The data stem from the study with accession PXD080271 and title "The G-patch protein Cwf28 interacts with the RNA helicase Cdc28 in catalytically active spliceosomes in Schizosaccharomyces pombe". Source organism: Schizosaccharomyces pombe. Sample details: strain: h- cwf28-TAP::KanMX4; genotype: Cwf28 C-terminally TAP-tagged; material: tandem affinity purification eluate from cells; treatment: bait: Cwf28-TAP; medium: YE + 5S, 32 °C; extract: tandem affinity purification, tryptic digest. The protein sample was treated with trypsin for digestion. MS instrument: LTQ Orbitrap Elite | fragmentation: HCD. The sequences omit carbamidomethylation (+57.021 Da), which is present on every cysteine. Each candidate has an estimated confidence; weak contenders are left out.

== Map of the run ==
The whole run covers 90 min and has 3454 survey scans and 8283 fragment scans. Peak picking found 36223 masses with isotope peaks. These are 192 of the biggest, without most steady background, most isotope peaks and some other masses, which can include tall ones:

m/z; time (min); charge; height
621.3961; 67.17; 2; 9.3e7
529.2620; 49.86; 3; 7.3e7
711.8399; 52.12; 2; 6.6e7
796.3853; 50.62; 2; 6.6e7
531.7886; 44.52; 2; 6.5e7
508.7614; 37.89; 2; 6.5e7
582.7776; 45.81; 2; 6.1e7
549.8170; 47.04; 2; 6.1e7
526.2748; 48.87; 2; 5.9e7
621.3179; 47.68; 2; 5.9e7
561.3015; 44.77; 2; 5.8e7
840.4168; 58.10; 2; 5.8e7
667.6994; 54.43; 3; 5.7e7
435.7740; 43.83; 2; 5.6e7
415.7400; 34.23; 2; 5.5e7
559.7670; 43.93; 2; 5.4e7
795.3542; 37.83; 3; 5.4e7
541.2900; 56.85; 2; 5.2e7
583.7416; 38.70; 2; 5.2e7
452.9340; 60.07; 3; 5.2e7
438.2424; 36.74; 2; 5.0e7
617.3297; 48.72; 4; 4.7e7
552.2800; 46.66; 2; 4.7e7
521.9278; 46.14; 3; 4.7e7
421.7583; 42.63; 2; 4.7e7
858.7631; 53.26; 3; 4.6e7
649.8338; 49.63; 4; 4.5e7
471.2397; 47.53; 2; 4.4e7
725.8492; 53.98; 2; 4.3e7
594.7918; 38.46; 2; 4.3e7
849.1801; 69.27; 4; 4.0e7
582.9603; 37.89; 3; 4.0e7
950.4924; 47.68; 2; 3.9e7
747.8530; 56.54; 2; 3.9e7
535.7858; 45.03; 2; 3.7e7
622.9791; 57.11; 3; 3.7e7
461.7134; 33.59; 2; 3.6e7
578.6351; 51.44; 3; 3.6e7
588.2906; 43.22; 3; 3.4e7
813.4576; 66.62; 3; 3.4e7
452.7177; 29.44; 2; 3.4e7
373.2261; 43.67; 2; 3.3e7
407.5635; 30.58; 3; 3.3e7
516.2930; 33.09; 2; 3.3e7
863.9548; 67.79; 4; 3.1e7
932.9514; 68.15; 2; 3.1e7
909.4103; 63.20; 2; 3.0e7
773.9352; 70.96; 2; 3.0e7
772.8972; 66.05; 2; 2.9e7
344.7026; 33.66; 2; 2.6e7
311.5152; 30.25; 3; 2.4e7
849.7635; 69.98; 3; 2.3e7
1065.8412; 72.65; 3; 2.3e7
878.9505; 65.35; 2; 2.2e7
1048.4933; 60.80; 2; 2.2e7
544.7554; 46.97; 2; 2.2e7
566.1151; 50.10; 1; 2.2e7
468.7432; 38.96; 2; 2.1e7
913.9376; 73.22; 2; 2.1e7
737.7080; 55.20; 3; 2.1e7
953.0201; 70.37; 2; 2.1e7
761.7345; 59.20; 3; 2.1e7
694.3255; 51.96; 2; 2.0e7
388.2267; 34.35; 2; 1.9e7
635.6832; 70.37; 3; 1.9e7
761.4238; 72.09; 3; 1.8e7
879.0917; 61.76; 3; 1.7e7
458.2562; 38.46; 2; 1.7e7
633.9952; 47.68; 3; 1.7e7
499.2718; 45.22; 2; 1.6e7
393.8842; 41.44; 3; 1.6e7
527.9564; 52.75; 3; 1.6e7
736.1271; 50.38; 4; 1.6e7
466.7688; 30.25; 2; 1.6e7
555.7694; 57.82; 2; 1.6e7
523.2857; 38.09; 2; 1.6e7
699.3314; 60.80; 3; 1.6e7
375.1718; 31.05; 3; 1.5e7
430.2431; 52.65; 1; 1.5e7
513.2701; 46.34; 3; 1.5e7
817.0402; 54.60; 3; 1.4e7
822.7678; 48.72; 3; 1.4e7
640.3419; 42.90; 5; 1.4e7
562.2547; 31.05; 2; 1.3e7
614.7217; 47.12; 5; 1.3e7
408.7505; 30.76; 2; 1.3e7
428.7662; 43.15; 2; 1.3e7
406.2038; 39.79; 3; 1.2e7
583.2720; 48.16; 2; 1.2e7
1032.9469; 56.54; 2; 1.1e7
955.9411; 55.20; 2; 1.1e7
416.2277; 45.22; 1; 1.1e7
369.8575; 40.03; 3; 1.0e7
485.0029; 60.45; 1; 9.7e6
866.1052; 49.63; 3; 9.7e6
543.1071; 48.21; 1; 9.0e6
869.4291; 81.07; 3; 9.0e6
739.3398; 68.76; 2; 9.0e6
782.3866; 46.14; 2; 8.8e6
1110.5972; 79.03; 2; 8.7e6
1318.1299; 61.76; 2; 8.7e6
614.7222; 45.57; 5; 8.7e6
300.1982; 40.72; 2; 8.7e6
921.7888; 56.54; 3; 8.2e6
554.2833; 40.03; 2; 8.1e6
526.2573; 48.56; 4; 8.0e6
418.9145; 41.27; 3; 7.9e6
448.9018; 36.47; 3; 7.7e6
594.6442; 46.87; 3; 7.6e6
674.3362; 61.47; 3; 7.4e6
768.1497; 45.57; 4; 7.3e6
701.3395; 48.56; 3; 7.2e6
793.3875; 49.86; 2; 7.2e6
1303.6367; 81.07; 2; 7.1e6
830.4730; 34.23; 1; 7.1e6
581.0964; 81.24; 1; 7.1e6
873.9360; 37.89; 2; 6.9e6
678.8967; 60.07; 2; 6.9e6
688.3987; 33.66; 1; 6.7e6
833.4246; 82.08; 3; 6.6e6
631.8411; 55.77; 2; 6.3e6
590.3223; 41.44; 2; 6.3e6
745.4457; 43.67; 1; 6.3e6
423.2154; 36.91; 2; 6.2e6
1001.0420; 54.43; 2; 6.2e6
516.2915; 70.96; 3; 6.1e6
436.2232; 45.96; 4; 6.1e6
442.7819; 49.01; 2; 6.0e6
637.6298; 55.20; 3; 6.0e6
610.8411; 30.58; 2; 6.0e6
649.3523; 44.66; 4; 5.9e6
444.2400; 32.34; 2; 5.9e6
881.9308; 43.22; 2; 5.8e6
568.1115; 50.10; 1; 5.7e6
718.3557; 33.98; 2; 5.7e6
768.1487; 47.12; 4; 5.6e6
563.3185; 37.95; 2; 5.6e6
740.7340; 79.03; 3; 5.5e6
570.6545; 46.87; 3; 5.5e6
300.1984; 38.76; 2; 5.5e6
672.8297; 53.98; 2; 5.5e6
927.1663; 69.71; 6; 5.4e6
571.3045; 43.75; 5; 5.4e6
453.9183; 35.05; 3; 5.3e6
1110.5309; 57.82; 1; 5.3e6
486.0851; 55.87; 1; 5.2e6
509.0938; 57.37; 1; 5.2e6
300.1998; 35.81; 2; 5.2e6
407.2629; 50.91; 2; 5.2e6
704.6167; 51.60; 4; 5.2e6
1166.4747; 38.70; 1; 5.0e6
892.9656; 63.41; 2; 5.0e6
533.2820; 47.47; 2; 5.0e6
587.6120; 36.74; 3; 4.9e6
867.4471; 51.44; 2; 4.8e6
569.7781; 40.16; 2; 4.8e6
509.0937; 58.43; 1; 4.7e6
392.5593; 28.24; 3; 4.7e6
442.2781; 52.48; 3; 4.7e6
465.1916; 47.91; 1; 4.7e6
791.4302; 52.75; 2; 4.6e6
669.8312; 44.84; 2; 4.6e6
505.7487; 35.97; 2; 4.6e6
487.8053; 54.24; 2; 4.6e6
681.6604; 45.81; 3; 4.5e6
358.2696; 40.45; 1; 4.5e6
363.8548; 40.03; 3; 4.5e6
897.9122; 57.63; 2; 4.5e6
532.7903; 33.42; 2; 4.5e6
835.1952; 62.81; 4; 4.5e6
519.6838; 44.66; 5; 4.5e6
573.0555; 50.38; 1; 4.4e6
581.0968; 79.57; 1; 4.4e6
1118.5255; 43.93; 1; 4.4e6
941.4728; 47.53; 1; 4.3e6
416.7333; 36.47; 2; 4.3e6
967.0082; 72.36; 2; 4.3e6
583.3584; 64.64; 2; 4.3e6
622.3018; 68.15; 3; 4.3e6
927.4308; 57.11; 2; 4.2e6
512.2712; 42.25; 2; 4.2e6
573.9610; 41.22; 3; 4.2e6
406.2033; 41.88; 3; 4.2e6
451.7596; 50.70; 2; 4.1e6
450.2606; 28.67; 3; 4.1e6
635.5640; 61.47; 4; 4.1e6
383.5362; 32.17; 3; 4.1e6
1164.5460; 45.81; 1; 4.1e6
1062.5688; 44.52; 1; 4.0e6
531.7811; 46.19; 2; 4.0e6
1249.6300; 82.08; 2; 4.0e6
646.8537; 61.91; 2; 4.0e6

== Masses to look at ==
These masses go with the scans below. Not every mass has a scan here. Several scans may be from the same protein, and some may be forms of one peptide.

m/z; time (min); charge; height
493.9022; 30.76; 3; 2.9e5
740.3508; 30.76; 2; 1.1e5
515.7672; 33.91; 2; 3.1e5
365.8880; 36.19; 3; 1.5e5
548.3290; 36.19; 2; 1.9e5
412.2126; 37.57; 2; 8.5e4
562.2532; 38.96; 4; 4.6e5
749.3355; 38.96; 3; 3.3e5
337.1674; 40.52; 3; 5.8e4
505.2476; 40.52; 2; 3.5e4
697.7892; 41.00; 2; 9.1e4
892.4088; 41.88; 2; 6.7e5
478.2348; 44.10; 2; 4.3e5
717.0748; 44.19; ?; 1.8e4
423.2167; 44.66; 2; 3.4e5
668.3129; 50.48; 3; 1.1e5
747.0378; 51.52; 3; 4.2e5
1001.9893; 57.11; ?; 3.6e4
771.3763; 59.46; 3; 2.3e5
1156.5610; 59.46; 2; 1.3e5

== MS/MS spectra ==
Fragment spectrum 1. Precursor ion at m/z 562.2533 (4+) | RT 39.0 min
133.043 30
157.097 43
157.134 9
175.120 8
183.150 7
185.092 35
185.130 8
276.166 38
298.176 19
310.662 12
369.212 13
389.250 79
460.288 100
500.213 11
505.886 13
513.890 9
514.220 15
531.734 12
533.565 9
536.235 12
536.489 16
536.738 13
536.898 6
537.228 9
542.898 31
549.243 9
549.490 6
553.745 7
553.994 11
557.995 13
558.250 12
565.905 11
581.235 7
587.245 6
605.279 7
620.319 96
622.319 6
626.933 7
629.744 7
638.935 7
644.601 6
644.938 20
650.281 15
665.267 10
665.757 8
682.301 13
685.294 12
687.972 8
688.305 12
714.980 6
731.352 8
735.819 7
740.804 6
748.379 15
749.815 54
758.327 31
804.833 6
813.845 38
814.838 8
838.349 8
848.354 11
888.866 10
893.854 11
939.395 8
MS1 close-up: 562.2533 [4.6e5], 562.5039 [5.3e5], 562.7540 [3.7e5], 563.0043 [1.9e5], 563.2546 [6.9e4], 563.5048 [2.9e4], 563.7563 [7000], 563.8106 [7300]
Putative IDs: {"SPIATTCGHHFCEQCAITR": 0.99}
From: Pre-mRNA-splicing factor cwf24 (cwf24, Q9P6R8)
Annotated peaks: 460.288 (y4) | 620.319 (y5) | 389.250 (y3) | 749.815 (b13^2) | 157.097 (a2) | 276.166 (y2) | 813.845 (b14^2) | 185.092 (b2) | 758.327 (y12^2) | 542.898 (b14^3) | 133.043 (imm(C(cam))) | 298.176 (b3) | 650.281 (y16^3) | 748.379 (y6) | 369.212 (b4) | 557.995 (precursor-NH3^4) | 505.886 (y12^3) | 688.305 (y17^3 M+1) | 558.250 (precursor-NH3^4 M+1) | 531.734 (b10^2) | 310.662 (y5^2) | 685.294 (b12^2) | 893.854 (b15^2) | 500.213 (b13^3) | 888.866 (y14^2) | 157.134 (internal-IA-CO) | 175.120 (y1) | 185.130 (internal-IA) | 731.352 (b7) | 939.395 (y15^2) | 687.972 (y17^3) | 838.349 (y13^2) | 605.279 (b11^2) | 804.833 (b14-H2O^2) | 740.804 (b13-H2O^2)

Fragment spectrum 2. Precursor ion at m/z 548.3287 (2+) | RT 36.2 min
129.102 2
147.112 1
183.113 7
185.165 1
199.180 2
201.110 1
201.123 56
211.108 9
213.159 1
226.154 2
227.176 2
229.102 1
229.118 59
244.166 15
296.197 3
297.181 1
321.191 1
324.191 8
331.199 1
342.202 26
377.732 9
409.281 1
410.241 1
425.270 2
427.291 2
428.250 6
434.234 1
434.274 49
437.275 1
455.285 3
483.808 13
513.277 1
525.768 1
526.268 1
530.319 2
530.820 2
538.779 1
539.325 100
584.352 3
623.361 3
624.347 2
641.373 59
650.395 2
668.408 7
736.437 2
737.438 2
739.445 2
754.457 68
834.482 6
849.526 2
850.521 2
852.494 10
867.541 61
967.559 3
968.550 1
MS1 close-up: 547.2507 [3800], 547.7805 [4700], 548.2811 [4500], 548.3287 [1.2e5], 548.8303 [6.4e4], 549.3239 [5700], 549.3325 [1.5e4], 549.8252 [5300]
Putative IDs: {"EVILGRPSPK": 0.99}
From: Pre-mRNA-splicing factor cwf24 (cwf24, Q9P6R8)
Annotated peaks: 539.325 (precursor-H2O^2) | 754.457 (y7) | 867.541 (y8) | 229.118 (b2) | 641.373 (y6) | 201.123 (a2) | 434.274 (y8^2) | 342.202 (b3) | 244.166 (y2) | 483.808 (y9^2) | 852.494 (b8) | 211.108 (b2-H2O) | 377.732 (y7^2) | 324.191 (b3-H2O) | 668.408 (b6) | 428.250 (y4) | 834.482 (b8-H2O) | 584.352 (y5) | 455.285 (b4) | 623.361 (y6-H2O) | 624.347 (y6-NH3) | 199.180 (internal-IL-CO) | 226.154 (y2-H2O) | 650.395 (b6-H2O) | 850.521 (y8-NH3) | 227.176 (internal-IL) | 425.270 (y8-H2O^2) | 849.526 (y8-H2O) | 427.291 (a4) | 129.102 (y1-H2O) | 185.165 (internal-VI-CO) | 213.159 (internal-VI) | 437.275 (b4-H2O) | 147.112 (y1) | 410.241 (y4-H2O) | 321.191 (y6^2) | 331.199 (y3)

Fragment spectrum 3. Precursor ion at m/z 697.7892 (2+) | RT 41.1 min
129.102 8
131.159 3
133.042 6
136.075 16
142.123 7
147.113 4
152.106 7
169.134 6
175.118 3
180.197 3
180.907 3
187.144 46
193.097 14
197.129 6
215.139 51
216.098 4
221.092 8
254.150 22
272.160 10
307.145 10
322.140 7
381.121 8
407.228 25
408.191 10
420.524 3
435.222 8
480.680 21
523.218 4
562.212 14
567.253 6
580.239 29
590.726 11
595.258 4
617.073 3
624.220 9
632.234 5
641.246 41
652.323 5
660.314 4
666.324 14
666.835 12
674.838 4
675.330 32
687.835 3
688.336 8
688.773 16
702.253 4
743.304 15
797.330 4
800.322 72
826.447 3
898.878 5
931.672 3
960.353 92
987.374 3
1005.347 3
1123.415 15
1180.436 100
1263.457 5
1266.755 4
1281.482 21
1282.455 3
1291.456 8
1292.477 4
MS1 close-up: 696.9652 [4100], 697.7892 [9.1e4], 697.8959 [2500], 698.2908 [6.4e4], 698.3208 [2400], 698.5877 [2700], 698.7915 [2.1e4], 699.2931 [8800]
Putative IDs: {"LTGYCGYGDTCK": 0.99}
From: Pre-mRNA-splicing factor cwf24 (cwf24, Q9P6R8)
Annotated peaks: 1180.436 (y10) | 960.353 (y8) | 800.322 (y7) | 215.139 (b2) | 187.144 (a2) | 641.246 (y11^2) | 580.239 (y5) | 407.228 (a4) | 254.150 (b3-H2O) | 1281.482 (y11) | 480.680 (y8^2) | 136.075 (imm(Y)) | 1123.415 (y9) | 743.304 (y6) | 562.212 (y9^2) | 193.097 (internal-GY-CO) | 590.726 (y10^2) | 272.160 (b3) | 408.191 (y3) | 307.145 (y2) | 221.092 (internal-GY) | 129.102 (y1-H2O) | 435.222 (b4) | 381.121 (internal-GYC) | 322.140 (internal-TGY) | 133.042 (imm(C(cam))) | 197.129 (b2-H2O) | 147.113 (y1) | 523.218 (y4) | 595.258 (b5) | 797.330 (b7-H2O)

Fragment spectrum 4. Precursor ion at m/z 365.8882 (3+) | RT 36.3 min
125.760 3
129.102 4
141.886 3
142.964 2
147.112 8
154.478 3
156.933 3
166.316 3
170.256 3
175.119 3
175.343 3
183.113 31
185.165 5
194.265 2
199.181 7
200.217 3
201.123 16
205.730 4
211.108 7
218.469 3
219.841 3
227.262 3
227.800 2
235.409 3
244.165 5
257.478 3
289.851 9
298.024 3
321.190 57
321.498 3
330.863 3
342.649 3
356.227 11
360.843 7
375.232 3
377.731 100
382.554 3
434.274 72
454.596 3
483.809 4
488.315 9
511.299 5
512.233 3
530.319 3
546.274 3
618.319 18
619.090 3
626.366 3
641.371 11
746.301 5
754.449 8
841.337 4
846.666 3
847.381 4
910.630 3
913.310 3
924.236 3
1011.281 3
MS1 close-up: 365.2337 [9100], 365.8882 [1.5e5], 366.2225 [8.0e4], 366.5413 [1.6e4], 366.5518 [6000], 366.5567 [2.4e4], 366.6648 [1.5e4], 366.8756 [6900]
The same neutral mass as scan 2, at another charge and at about the same time. Recurring here: that scan's y1, y2, y6, y6^2, y7, y7^2, y8^2 and y9^2.
Putative IDs: {"EVILGRPSPK": 0.99}
From: Pre-mRNA-splicing factor cwf24 (cwf24, Q9P6R8)
Annotated peaks: 377.731 (y7^2) | 434.274 (y8^2) | 321.190 (y6^2) | 201.123 (a2) | 641.371 (y6) | 289.851 (y8^3) | 147.112 (y1) | 754.449 (y7) | 211.108 (b2-H2O) | 244.165 (y2) | 483.809 (y9^2) | 129.102 (y1-H2O)

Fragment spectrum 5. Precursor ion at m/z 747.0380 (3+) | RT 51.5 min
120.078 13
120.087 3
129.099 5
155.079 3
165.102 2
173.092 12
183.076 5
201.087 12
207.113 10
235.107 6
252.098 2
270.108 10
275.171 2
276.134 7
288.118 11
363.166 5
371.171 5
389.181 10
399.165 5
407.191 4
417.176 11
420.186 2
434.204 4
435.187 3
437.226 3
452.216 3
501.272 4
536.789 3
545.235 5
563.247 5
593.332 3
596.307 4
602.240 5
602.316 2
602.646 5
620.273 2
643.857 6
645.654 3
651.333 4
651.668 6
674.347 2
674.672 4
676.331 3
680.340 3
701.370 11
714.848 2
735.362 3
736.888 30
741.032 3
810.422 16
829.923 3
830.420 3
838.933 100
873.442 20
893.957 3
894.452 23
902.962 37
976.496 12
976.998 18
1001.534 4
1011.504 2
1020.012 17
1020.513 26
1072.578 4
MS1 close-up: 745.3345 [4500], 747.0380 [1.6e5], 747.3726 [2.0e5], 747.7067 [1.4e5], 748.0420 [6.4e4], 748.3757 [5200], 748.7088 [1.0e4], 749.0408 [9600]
Putative IDs: {"EASFQGFADTLAKPNTSAQQK": 0.99}
From: Pre-mRNA-splicing factor cwf24 (cwf24, Q9P6R8)
Annotated peaks: 838.933 (y16^2) | 902.962 (y17^2) | 736.888 (y14^2) | 1020.513 (y19^2 M+1) | 894.452 (y17-NH3^2) | 873.442 (y8) | 976.998 (y18^2 M+1) | 1020.012 (y19^2) | 810.422 (y15^2) | 976.496 (y18^2) | 173.092 (a2) | 201.087 (b2) | 701.370 (y13^2) | 288.118 (b3) | 417.176 (b4-H2O) | 270.108 (b3-H2O) | 207.113 (internal-SF-CO) | 276.134 (internal-FQ) | 235.107 (internal-SF) | 643.857 (y12^2) | 651.668 (y18^3 M+1) | 183.076 (b2-H2O) | 363.166 (internal-SFQ) | 545.235 (b5-H2O) | 563.247 (b5) | 434.204 (internal-ASFQ) | 407.191 (a4) | 1001.534 (y9) | 1072.578 (y10) | 501.272 (y9^2) | 651.333 (y18^3) | 536.789 (y10^2) | 830.420 (y16-NH3^2) | 893.957 (y17-H2O^2) | 435.187 (b4) | 741.032 (precursor-H2O^3) | 437.226 (y8^2) | 593.332 (y11^2) | 829.923 (y16-H2O^2) | 680.340 (y19^3) | 1011.504 (y19-NH3^2) | 275.171 (y2) | 620.273 (b6) | 420.186 (internal-SFQG)

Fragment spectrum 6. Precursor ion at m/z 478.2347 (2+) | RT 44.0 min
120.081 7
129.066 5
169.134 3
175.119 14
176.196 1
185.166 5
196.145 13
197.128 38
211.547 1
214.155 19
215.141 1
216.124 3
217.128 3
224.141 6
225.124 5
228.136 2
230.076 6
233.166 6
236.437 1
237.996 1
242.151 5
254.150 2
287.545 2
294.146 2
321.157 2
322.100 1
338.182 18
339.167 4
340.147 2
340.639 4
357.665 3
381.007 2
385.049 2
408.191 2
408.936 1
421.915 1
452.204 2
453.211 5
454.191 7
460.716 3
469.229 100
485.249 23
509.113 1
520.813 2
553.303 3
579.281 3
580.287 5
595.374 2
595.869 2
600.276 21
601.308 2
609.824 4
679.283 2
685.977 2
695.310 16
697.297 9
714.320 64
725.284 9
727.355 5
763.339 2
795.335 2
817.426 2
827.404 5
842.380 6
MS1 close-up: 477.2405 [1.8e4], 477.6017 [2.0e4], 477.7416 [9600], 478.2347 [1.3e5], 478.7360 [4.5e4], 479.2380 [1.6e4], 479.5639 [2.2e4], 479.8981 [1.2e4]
Putative IDs: {"QINDFYR": 0.99}
From: Pre-mRNA-splicing factor cwf24 (cwf24, Q9P6R8)
Annotated peaks: 469.229 (precursor-H2O^2) | 714.320 (y5) | 485.249 (y3) | 600.276 (y4) | 214.155 (a2) | 338.182 (y2) | 175.119 (y1) | 697.297 (y5-NH3) | 120.081 (imm(F)) | 454.191 (b4-NH3) | 224.141 (b2-H2O) | 230.076 (internal-ND) | 827.404 (y6) | 225.124 (b2-NH3) | 242.151 (b2) | 453.211 (b4-H2O) | 339.167 (b3-NH3) | 357.665 (y5^2) | 228.136 (internal-IN) | 763.339 (b6-H2O) | 321.157 (y2-NH3)

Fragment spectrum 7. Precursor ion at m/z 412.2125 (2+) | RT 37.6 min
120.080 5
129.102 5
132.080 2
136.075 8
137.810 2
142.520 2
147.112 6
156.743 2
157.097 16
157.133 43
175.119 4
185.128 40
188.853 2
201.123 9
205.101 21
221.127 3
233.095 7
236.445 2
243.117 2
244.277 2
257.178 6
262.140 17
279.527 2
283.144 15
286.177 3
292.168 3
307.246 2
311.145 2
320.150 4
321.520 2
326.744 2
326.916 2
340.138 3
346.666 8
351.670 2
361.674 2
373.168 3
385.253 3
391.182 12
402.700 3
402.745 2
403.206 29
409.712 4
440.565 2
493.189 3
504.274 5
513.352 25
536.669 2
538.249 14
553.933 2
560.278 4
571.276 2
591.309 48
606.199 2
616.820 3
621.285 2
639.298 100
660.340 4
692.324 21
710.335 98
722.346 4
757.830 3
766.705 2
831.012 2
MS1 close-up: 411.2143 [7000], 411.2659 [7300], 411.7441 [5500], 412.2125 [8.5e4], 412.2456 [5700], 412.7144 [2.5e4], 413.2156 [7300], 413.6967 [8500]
Putative IDs: {"IATFEDK": 0.99}
From: Pre-mRNA-splicing factor cwf24 (cwf24, Q9P6R8)
Annotated peaks: 639.298 (y5) | 710.335 (y6) | 157.133 (a2) | 185.128 (b2) | 403.206 (precursor-H2O^2) | 692.324 (y6-H2O) | 262.140 (y2) | 538.249 (y4) | 391.182 (y3) | 346.666 (y6-H2O^2) | 147.112 (y1) | 120.080 (imm(F)) | 129.102 (y1-H2O) | 320.150 (y5^2) | 373.168 (y3-H2O) | 286.177 (b3) | 493.189 (internal-TFED) | 621.285 (y5-H2O) | 311.145 (y5-H2O^2)

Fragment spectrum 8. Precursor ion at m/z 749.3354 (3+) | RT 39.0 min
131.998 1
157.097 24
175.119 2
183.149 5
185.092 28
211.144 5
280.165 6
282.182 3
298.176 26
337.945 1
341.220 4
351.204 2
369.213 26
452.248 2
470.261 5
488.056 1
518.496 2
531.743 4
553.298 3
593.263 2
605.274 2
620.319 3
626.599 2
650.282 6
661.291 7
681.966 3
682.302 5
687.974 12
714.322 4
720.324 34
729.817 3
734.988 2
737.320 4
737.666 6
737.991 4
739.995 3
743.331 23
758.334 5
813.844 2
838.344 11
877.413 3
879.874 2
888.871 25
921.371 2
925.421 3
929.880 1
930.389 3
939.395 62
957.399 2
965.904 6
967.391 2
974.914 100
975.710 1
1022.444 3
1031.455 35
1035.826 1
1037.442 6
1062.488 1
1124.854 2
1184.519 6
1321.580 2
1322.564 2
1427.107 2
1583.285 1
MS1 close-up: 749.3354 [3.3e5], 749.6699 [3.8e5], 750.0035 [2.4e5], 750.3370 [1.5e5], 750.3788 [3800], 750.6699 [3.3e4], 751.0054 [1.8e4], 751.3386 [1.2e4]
The same neutral mass as scan 1, at another charge and at about the same time. Shared peaks include that scan's y1, y5, y12^2, y13^2, y14^2, y15^2, y16^3 and y17^3.
Putative IDs: {"SPIATTCGHHFCEQCAITR": 0.99}
From: Pre-mRNA-splicing factor cwf24 (cwf24, Q9P6R8)
Annotated peaks: 974.914 (y16^2) | 939.395 (y15^2) | 1031.455 (y17^2) | 720.324 (y18^3) | 185.092 (b2) | 369.213 (b4) | 298.176 (b3) | 888.871 (y14^2) | 157.097 (a2) | 743.331 (precursor-H2O^3) | 687.974 (y17^3) | 838.344 (y13^2) | 661.291 (y10^2) | 1037.442 (y8) | 965.904 (y16-H2O^2) | 1184.519 (y9) | 280.165 (b3-H2O) | 650.282 (y16^3) | 758.334 (y12^2) | 183.149 (internal-PI-CO) | 470.261 (b5) | 211.144 (internal-PI) | 531.743 (b10^2) | 341.220 (a4) | 1022.444 (y17-H2O^2) | 729.817 (y11^2) | 930.389 (y15-H2O^2) | 877.413 (y7) | 620.319 (y5) | 282.182 (internal-PIA) | 925.421 (b9) | 553.298 (b6-H2O) | 1321.580 (y10) | 452.248 (b5-H2O) | 605.274 (b11^2) | 879.874 (y14-H2O^2) | 351.204 (b4-H2O) | 175.119 (y1) | 813.844 (b14^2)

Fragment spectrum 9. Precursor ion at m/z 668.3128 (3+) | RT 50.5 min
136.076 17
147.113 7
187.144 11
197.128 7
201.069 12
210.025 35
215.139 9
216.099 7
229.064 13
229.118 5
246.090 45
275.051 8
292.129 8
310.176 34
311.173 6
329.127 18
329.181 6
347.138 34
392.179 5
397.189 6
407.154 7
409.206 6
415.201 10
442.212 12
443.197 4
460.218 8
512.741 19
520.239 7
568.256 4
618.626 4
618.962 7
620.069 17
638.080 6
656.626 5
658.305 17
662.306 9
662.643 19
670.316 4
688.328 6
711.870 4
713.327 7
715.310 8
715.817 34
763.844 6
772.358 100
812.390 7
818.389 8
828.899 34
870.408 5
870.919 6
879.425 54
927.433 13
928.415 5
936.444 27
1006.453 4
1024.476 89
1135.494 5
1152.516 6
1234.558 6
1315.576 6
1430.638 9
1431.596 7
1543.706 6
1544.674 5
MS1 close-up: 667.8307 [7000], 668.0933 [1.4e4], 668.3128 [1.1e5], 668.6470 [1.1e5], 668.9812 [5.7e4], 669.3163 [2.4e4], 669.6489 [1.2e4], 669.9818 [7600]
Putative IDs: {"MNTIIDYQPDVCKDYK": 0.99}
From: Pre-mRNA-splicing factor cwf24 (cwf24, Q9P6R8)
Annotated peaks: 772.358 (y12^2) | 1024.476 (y8) | 879.425 (y14^2) | 246.090 (b2) | 715.817 (y11^2) | 828.899 (y13^2) | 310.176 (y2) | 347.138 (b3) | 936.444 (y15^2) | 662.643 (precursor-NH3^3) | 512.741 (y8^2) | 329.127 (b3-H2O) | 658.305 (y10^2) | 136.076 (imm(Y)) | 229.064 (b2-NH3) | 442.212 (b4-H2O) | 187.144 (internal-TI-CO) | 662.306 (precursor-H2O^3) | 215.139 (internal-TI) | 460.218 (b4) | 292.129 (internal-YQ) | 715.310 (internal-PDVCKD) | 197.128 (internal-TI-H2O) | 812.390 (y6) | 216.099 (internal-NT) | 520.239 (internal-IDYQ) | 147.113 (y1) | 713.327 (y5) | 407.154 (internal-DYQ) | 329.181 (internal-NTI) | 1543.706 (y12) | 688.328 (b6) | 311.173 (internal-NTI-H2O) | 763.844 (y12-NH3^2) | 392.179 (internal-IDY) | 229.118 (internal-ID) | 568.256 (y9-NH3^2) | 443.197 (b4-NH3) | 670.316 (b6-H2O)

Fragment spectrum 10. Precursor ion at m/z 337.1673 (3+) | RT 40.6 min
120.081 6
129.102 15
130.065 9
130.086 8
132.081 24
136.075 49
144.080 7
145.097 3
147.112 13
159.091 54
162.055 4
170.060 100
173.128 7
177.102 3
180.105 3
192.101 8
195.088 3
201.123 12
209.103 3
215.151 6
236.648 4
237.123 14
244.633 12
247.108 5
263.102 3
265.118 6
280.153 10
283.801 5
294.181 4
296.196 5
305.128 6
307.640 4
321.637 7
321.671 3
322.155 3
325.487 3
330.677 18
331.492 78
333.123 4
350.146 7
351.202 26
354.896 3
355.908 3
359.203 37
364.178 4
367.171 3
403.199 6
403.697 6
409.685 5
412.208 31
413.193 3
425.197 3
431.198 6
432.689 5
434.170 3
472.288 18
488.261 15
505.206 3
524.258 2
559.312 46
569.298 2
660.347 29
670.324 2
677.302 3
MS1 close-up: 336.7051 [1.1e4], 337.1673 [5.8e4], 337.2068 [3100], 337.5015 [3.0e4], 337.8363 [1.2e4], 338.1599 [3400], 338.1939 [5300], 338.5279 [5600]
Putative IDs: {"WYTAHGFK": 0.99}
From: Pre-mRNA-splicing factor cwf24 (cwf24, Q9P6R8)
Annotated peaks: 331.492 (precursor-NH3^3) | 159.091 (imm(W)) | 136.075 (imm(Y)) | 412.208 (y7^2) | 660.347 (y6) | 351.202 (y3) | 330.677 (y6^2) | 488.261 (y4) | 129.102 (y1-H2O) | 237.123 (internal-YT-CO) | 147.112 (y1) | 244.633 (y4^2) | 280.153 (y5^2) | 130.086 (y1-NH3) | 350.146 (b2) | 265.118 (internal-YT) | 403.697 (y7-NH3^2) | 403.199 (y7-H2O^2) | 120.081 (imm(F)) | 247.108 (internal-YT-H2O) | 294.181 (y2) | 413.193 (internal-AHGF) | 367.171 (internal-TAHG) | 321.671 (y6-H2O^2) | 322.155 (a2) | 195.088 (internal-HG) | 209.103 (internal-AH)

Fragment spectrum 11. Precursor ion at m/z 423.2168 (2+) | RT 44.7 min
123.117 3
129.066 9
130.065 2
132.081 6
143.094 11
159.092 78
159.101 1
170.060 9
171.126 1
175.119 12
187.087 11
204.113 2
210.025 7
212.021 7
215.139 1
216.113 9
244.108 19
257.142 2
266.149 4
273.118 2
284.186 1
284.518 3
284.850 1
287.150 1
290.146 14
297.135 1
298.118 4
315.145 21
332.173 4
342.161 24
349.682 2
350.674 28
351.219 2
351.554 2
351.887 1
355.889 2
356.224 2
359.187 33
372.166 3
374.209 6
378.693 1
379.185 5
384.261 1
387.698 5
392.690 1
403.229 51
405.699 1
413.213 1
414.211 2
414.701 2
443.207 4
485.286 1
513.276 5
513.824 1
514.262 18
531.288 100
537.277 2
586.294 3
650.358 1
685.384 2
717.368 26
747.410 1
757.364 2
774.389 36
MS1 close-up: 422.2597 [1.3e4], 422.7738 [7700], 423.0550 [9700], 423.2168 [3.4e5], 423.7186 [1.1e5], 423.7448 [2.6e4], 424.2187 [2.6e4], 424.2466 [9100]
Putative IDs: {"AGWQLDR": 0.99}
From: Pre-mRNA-splicing factor cwf24 (cwf24, Q9P6R8)
Annotated peaks: 531.288 (y4) | 159.092 (imm(W)) | 403.229 (y3) | 774.389 (y6) | 359.187 (y5^2) | 350.674 (y5-NH3^2) | 717.368 (y5) | 315.145 (b3) | 244.108 (internal-GW) | 514.262 (y4-NH3) | 290.146 (y2) | 175.119 (y1) | 129.066 (b2) | 216.113 (internal-GW-CO) | 387.698 (y6^2) | 513.276 (y4-H2O) | 379.185 (y6-NH3^2) | 266.149 (y4^2) | 443.207 (b4) | 372.166 (internal-GWQ) | 757.364 (y6-NH3) | 414.211 (precursor-H2O^2) | 257.142 (y4-H2O^2) | 273.118 (y2-NH3) | 414.701 (precursor-NH3^2) | 287.150 (a3) | 378.693 (y6-H2O^2) | 297.135 (b3-H2O)

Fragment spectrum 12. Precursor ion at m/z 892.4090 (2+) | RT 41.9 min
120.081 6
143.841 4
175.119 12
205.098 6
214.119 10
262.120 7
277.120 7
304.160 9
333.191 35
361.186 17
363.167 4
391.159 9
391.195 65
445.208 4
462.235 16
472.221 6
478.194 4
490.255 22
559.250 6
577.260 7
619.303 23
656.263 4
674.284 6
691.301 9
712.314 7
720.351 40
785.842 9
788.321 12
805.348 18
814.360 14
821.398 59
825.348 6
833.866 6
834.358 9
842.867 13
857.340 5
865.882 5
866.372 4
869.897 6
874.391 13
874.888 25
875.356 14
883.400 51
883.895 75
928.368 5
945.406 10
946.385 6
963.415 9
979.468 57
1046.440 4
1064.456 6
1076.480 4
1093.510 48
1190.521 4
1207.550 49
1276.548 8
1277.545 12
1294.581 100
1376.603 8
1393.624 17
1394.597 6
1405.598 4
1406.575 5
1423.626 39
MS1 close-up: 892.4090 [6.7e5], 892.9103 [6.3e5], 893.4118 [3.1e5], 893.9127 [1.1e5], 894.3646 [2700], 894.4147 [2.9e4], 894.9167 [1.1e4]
Putative IDs: {"VGGFESNNSATTEVSER": 0.99}
From: Pre-mRNA-splicing factor cwf24 (cwf24, Q9P6R8)
Annotated peaks: 1294.581 (y12) | 883.895 (precursor-NH3^2) | 391.195 (y3) | 821.398 (y7) | 979.468 (y9) | 883.400 (precursor-H2O^2) | 1207.550 (y11) | 1093.510 (y10) | 720.351 (y6) | 1423.626 (y13) | 333.191 (a4) | 619.303 (y5) | 490.255 (y4) | 805.348 (b8) | 361.186 (b4) | 1393.624 (b14) | 814.360 (y15^2) | 875.356 (b9-NH3) | 842.867 (y16^2) | 175.119 (y1) | 1277.545 (b13-NH3) | 788.321 (b8-NH3) | 214.119 (b3) | 945.406 (b10-H2O) | 963.415 (b10) | 834.358 (y16-NH3^2) | 304.160 (y2) | 391.159 (internal-GGFE) | 691.301 (b7) | 785.842 (y14^2) | 1276.548 (b13-H2O) | 1376.603 (b14-NH3) | 577.260 (b6) | 277.120 (internal-FE) | 712.314 (y13^2) | 262.120 (internal-GGF) | 946.385 (b10-NH3) | 1064.456 (b11) | 559.250 (b6-H2O) | 472.221 (b5-H2O) | 120.081 (imm(F)) | 833.866 (y16-H2O^2) | 205.098 (internal-GF) | 674.284 (b7-NH3) | 1076.480 (y10-NH3) | 478.194 (internal-FESN) | 1190.521 (y11-NH3) | 1405.598 (y13-H2O) | 1046.440 (b11-H2O)

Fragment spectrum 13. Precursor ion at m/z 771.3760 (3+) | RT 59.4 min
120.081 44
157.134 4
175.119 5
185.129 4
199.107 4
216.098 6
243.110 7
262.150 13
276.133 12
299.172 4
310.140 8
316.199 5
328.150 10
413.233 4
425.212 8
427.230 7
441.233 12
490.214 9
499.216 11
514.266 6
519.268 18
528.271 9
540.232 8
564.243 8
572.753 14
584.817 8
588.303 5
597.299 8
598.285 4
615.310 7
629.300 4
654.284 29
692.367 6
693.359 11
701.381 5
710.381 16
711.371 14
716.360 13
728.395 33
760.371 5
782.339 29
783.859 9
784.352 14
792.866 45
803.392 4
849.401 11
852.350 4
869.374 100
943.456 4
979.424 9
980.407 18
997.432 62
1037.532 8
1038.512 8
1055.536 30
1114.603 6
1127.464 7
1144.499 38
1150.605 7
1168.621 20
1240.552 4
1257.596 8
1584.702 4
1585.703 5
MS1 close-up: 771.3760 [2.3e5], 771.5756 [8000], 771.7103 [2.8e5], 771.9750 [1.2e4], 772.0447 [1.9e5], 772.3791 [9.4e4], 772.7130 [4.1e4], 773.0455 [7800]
Putative IDs: {"LANQSTLPTELFQSQNDYSR": 0.99}
From: Pre-mRNA-splicing factor cwf24 (cwf24, Q9P6R8)
Annotated peaks: 869.374 (y7) | 997.432 (y8) | 792.866 (y13^2) | 120.081 (imm(F)) | 1144.499 (y9) | 728.395 (b7) | 1055.536 (b10) | 782.339 (y6) | 654.284 (y5) | 1168.621 (b11) | 980.407 (y8-NH3) | 710.381 (b7-H2O) | 784.352 (y13-NH3^2) | 572.753 (y9^2) | 711.371 (b7-NH3) | 262.150 (y2) | 716.360 (internal-PTELFQ) | 441.233 (internal-LPTE) | 276.133 (internal-FQ) | 499.216 (y8^2) | 849.401 (y14^2) | 328.150 (internal-PTE) | 783.859 (y13-H2O^2) | 490.214 (y8-H2O^2) | 979.424 (y8-H2O) | 310.140 (internal-PTE-H2O) | 540.232 (y4) | 1257.596 (y10) | 1037.532 (b10-H2O) | 597.299 (b6-H2O) | 1038.512 (b10-NH3) | 425.212 (y3) | 564.243 (y9-NH3^2) | 1127.464 (y9-NH3) | 427.230 (b4) | 615.310 (b6) | 1150.605 (b11-H2O) | 243.110 (internal-NQ) | 216.098 (internal-QS) | 514.266 (b5) | 175.119 (y1) | 588.303 (internal-PTELF) | 1585.703 (y13 M+1) | 629.300 (y10^2) | 1584.702 (y13) | 598.285 (b6-NH3) | 299.172 (b3) | 852.350 (y7-NH3) | 185.129 (b2) | 199.107 (internal-PT) | 157.134 (a2) | 943.456 (y16^2) | 1240.552 (y10-NH3)

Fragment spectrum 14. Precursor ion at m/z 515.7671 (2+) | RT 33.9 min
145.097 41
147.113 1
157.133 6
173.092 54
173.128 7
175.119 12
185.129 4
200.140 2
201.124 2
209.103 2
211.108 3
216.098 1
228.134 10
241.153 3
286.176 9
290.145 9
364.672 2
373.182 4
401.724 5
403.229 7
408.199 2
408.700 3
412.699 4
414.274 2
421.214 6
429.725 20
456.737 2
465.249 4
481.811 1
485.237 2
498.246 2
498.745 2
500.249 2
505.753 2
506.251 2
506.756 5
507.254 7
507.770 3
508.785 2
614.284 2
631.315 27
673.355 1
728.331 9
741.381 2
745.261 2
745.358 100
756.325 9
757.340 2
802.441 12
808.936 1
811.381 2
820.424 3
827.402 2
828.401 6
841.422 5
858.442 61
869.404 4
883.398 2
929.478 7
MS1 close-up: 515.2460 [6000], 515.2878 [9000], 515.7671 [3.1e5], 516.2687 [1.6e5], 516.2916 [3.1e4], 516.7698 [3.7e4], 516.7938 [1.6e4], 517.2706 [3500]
Putative IDs: {"TAINNNIDR": 0.99}
From: Pre-mRNA-splicing factor cwf24 (cwf24, Q9P6R8)
Annotated peaks: 745.358 (y6) | 858.442 (y7) | 173.092 (b2) | 145.097 (a2) | 631.315 (y5) | 429.725 (y7^2) | 175.119 (y1) | 228.134 (internal-IN) | 286.176 (b3) | 728.331 (y6-NH3) | 290.145 (y2) | 929.478 (y8) | 507.254 (precursor-NH3^2) | 403.229 (y3) | 157.133 (internal-AI-CO) | 421.214 (y7-NH3^2) | 506.756 (precursor-H2O^2) | 841.422 (y7-NH3) | 185.129 (internal-AI) | 373.182 (y6^2) | 500.249 (y4-NH3) | 200.140 (internal-IN-CO) | 741.381 (b7) | 614.284 (y5-NH3) | 364.672 (y6-NH3^2)

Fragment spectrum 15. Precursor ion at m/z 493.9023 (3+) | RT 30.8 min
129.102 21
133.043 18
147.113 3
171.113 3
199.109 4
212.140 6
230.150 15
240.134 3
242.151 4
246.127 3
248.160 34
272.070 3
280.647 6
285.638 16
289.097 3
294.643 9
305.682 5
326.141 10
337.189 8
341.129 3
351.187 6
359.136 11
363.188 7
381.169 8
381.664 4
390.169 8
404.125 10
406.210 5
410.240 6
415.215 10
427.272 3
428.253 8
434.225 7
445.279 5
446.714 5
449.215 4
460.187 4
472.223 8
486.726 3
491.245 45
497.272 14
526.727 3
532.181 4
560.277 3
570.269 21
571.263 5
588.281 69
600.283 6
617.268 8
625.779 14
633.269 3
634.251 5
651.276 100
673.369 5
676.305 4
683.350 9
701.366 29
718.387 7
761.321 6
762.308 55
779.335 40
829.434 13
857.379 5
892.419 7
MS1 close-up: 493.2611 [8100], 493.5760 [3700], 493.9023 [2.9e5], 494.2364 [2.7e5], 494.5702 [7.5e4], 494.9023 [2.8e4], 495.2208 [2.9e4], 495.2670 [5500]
Putative IDs: {"KTPTCIQCGADTK": 0.99}
From: Pre-mRNA-splicing factor cwf24 (cwf24, Q9P6R8)
Annotated peaks: 651.276 (y6) | 588.281 (b5) | 762.308 (y7-NH3) | 491.245 (y5) | 779.335 (y7) | 248.160 (y2) | 701.366 (b6) | 129.102 (y1-H2O) | 570.269 (b5-H2O) | 133.043 (imm(C(cam))) | 285.638 (b5-H2O^2) | 230.150 (b2) | 625.779 (y11^2) | 359.136 (internal-PTC) | 415.215 (b7^2) | 404.125 (internal-CGAD) | 326.141 (y6^2) | 294.643 (b5^2) | 683.350 (b6-H2O) | 390.169 (y7^2) | 381.169 (y7-H2O^2) | 472.223 (internal-PTCI) | 428.253 (b4) | 617.268 (y11-NH3^2) | 892.419 (y8) | 434.225 (y4) | 363.188 (y3) | 600.283 (internal-PTCIQ) | 761.321 (y7-H2O) | 410.240 (b4-H2O) | 351.187 (b6^2) | 212.140 (b2-H2O) | 406.210 (b7-H2O^2) | 673.369 (a6) | 634.251 (y6-NH3) | 446.714 (y8^2) | 242.151 (internal-IQ) | 460.187 (internal-TPTC) | 199.109 (internal-TP) | 676.305 (y12^2) | 147.113 (y1) | 633.269 (y6-H2O) | 246.127 (y5^2) | 289.097 (internal-QC) | 526.727 (y9^2) | 341.129 (internal-PTC-H2O) | 171.113 (internal-TP-CO)

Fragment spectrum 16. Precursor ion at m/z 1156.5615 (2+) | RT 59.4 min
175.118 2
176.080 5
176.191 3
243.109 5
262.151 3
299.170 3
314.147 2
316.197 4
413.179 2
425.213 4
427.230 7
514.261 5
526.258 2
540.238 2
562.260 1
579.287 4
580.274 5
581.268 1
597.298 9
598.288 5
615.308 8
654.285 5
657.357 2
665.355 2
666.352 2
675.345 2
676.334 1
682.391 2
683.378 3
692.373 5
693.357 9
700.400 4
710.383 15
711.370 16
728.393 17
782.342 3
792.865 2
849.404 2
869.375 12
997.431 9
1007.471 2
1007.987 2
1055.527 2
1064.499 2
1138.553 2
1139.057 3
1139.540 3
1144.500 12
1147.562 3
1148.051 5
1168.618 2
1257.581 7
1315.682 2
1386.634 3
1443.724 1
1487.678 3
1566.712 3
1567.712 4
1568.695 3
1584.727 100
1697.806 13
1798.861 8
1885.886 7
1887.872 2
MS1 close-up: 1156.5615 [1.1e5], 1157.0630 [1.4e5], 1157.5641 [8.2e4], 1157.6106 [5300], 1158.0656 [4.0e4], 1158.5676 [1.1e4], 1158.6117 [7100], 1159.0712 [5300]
Same neutral mass as scan 13, in a different charge state and at about the same time. Shared peaks include scan 13's y6, y7, y8, y9, y10, y13, y13^2 and y14^2.
Putative IDs: {"LANQSTLPTELFQSQNDYSR": 0.99}
From: Pre-mRNA-splicing factor cwf24 (cwf24, Q9P6R8)
Annotated peaks: 1584.727 (y13) | 728.393 (b7) | 711.370 (b7-NH3) | 710.383 (b7-H2O) | 1697.806 (y14) | 1144.500 (y9) | 869.375 (y7) | 597.298 (b6-H2O) | 997.431 (y8) | 1798.861 (y15) | 615.308 (b6) | 1885.886 (y16) | 1257.581 (y10) | 427.230 (b4) | 1148.051 (precursor-NH3^2) | 654.285 (y5) | 243.109 (internal-NQ) | 598.288 (b6-NH3) | 514.261 (b5) | 700.400 (a7) | 1567.712 (y13-NH3) | 425.213 (y3) | 1566.712 (y13-H2O) | 299.170 (b3) | 782.342 (y6) | 262.151 (y2) | 1487.678 (y12) | 1147.562 (precursor-H2O^2) | 1386.634 (y11) | 540.238 (y4) | 314.147 (internal-ANQ) | 792.865 (y13^2) | 1007.471 (y17^2) | 1168.618 (b11) | 1064.499 (y18^2) | 849.404 (y14^2) | 175.118 (y1) | 1055.527 (b10) | 1315.682 (b12)

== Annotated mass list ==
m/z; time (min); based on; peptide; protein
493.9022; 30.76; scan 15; KTPTCIQCGADTK; cwf24
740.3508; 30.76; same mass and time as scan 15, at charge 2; KTPTCIQCGADTK; cwf24
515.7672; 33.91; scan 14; TAINNNIDR; cwf24
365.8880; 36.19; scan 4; EVILGRPSPK; cwf24
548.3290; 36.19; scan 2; EVILGRPSPK; cwf24
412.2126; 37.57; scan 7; IATFEDK; cwf24
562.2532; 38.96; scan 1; SPIATTCGHHFCEQCAITR; cwf24
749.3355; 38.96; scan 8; SPIATTCGHHFCEQCAITR; cwf24
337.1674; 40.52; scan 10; WYTAHGFK; cwf24
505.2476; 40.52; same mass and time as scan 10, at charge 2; WYTAHGFK; cwf24
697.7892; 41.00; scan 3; LTGYCGYGDTCK; cwf24
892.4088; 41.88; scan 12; VGGFESNNSATTEVSER; cwf24
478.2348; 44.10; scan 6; QINDFYR; cwf24
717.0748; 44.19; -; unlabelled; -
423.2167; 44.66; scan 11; AGWQLDR; cwf24
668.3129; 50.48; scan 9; MNTIIDYQPDVCKDYK; cwf24
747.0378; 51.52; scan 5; EASFQGFADTLAKPNTSAQQK; cwf24
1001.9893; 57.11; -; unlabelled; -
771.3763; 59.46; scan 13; LANQSTLPTELFQSQNDYSR; cwf24
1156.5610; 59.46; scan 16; LANQSTLPTELFQSQNDYSR; cwf24

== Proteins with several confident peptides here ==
- Scans 1, 2, 3, 4, 5, 6, 7, 8, 9, 10, 11, 12, 13, 14, 15 and 16: 13 peptides of Pre-mRNA-splicing factor cwf24 (cwf24, Q9P6R8). These scans cover residues 123-152, 179-206, 216-222, 263-281, 284-296, 324-340, 344-364, 421-427, 469-477, 492-499 and 503-509 of its 533 residues.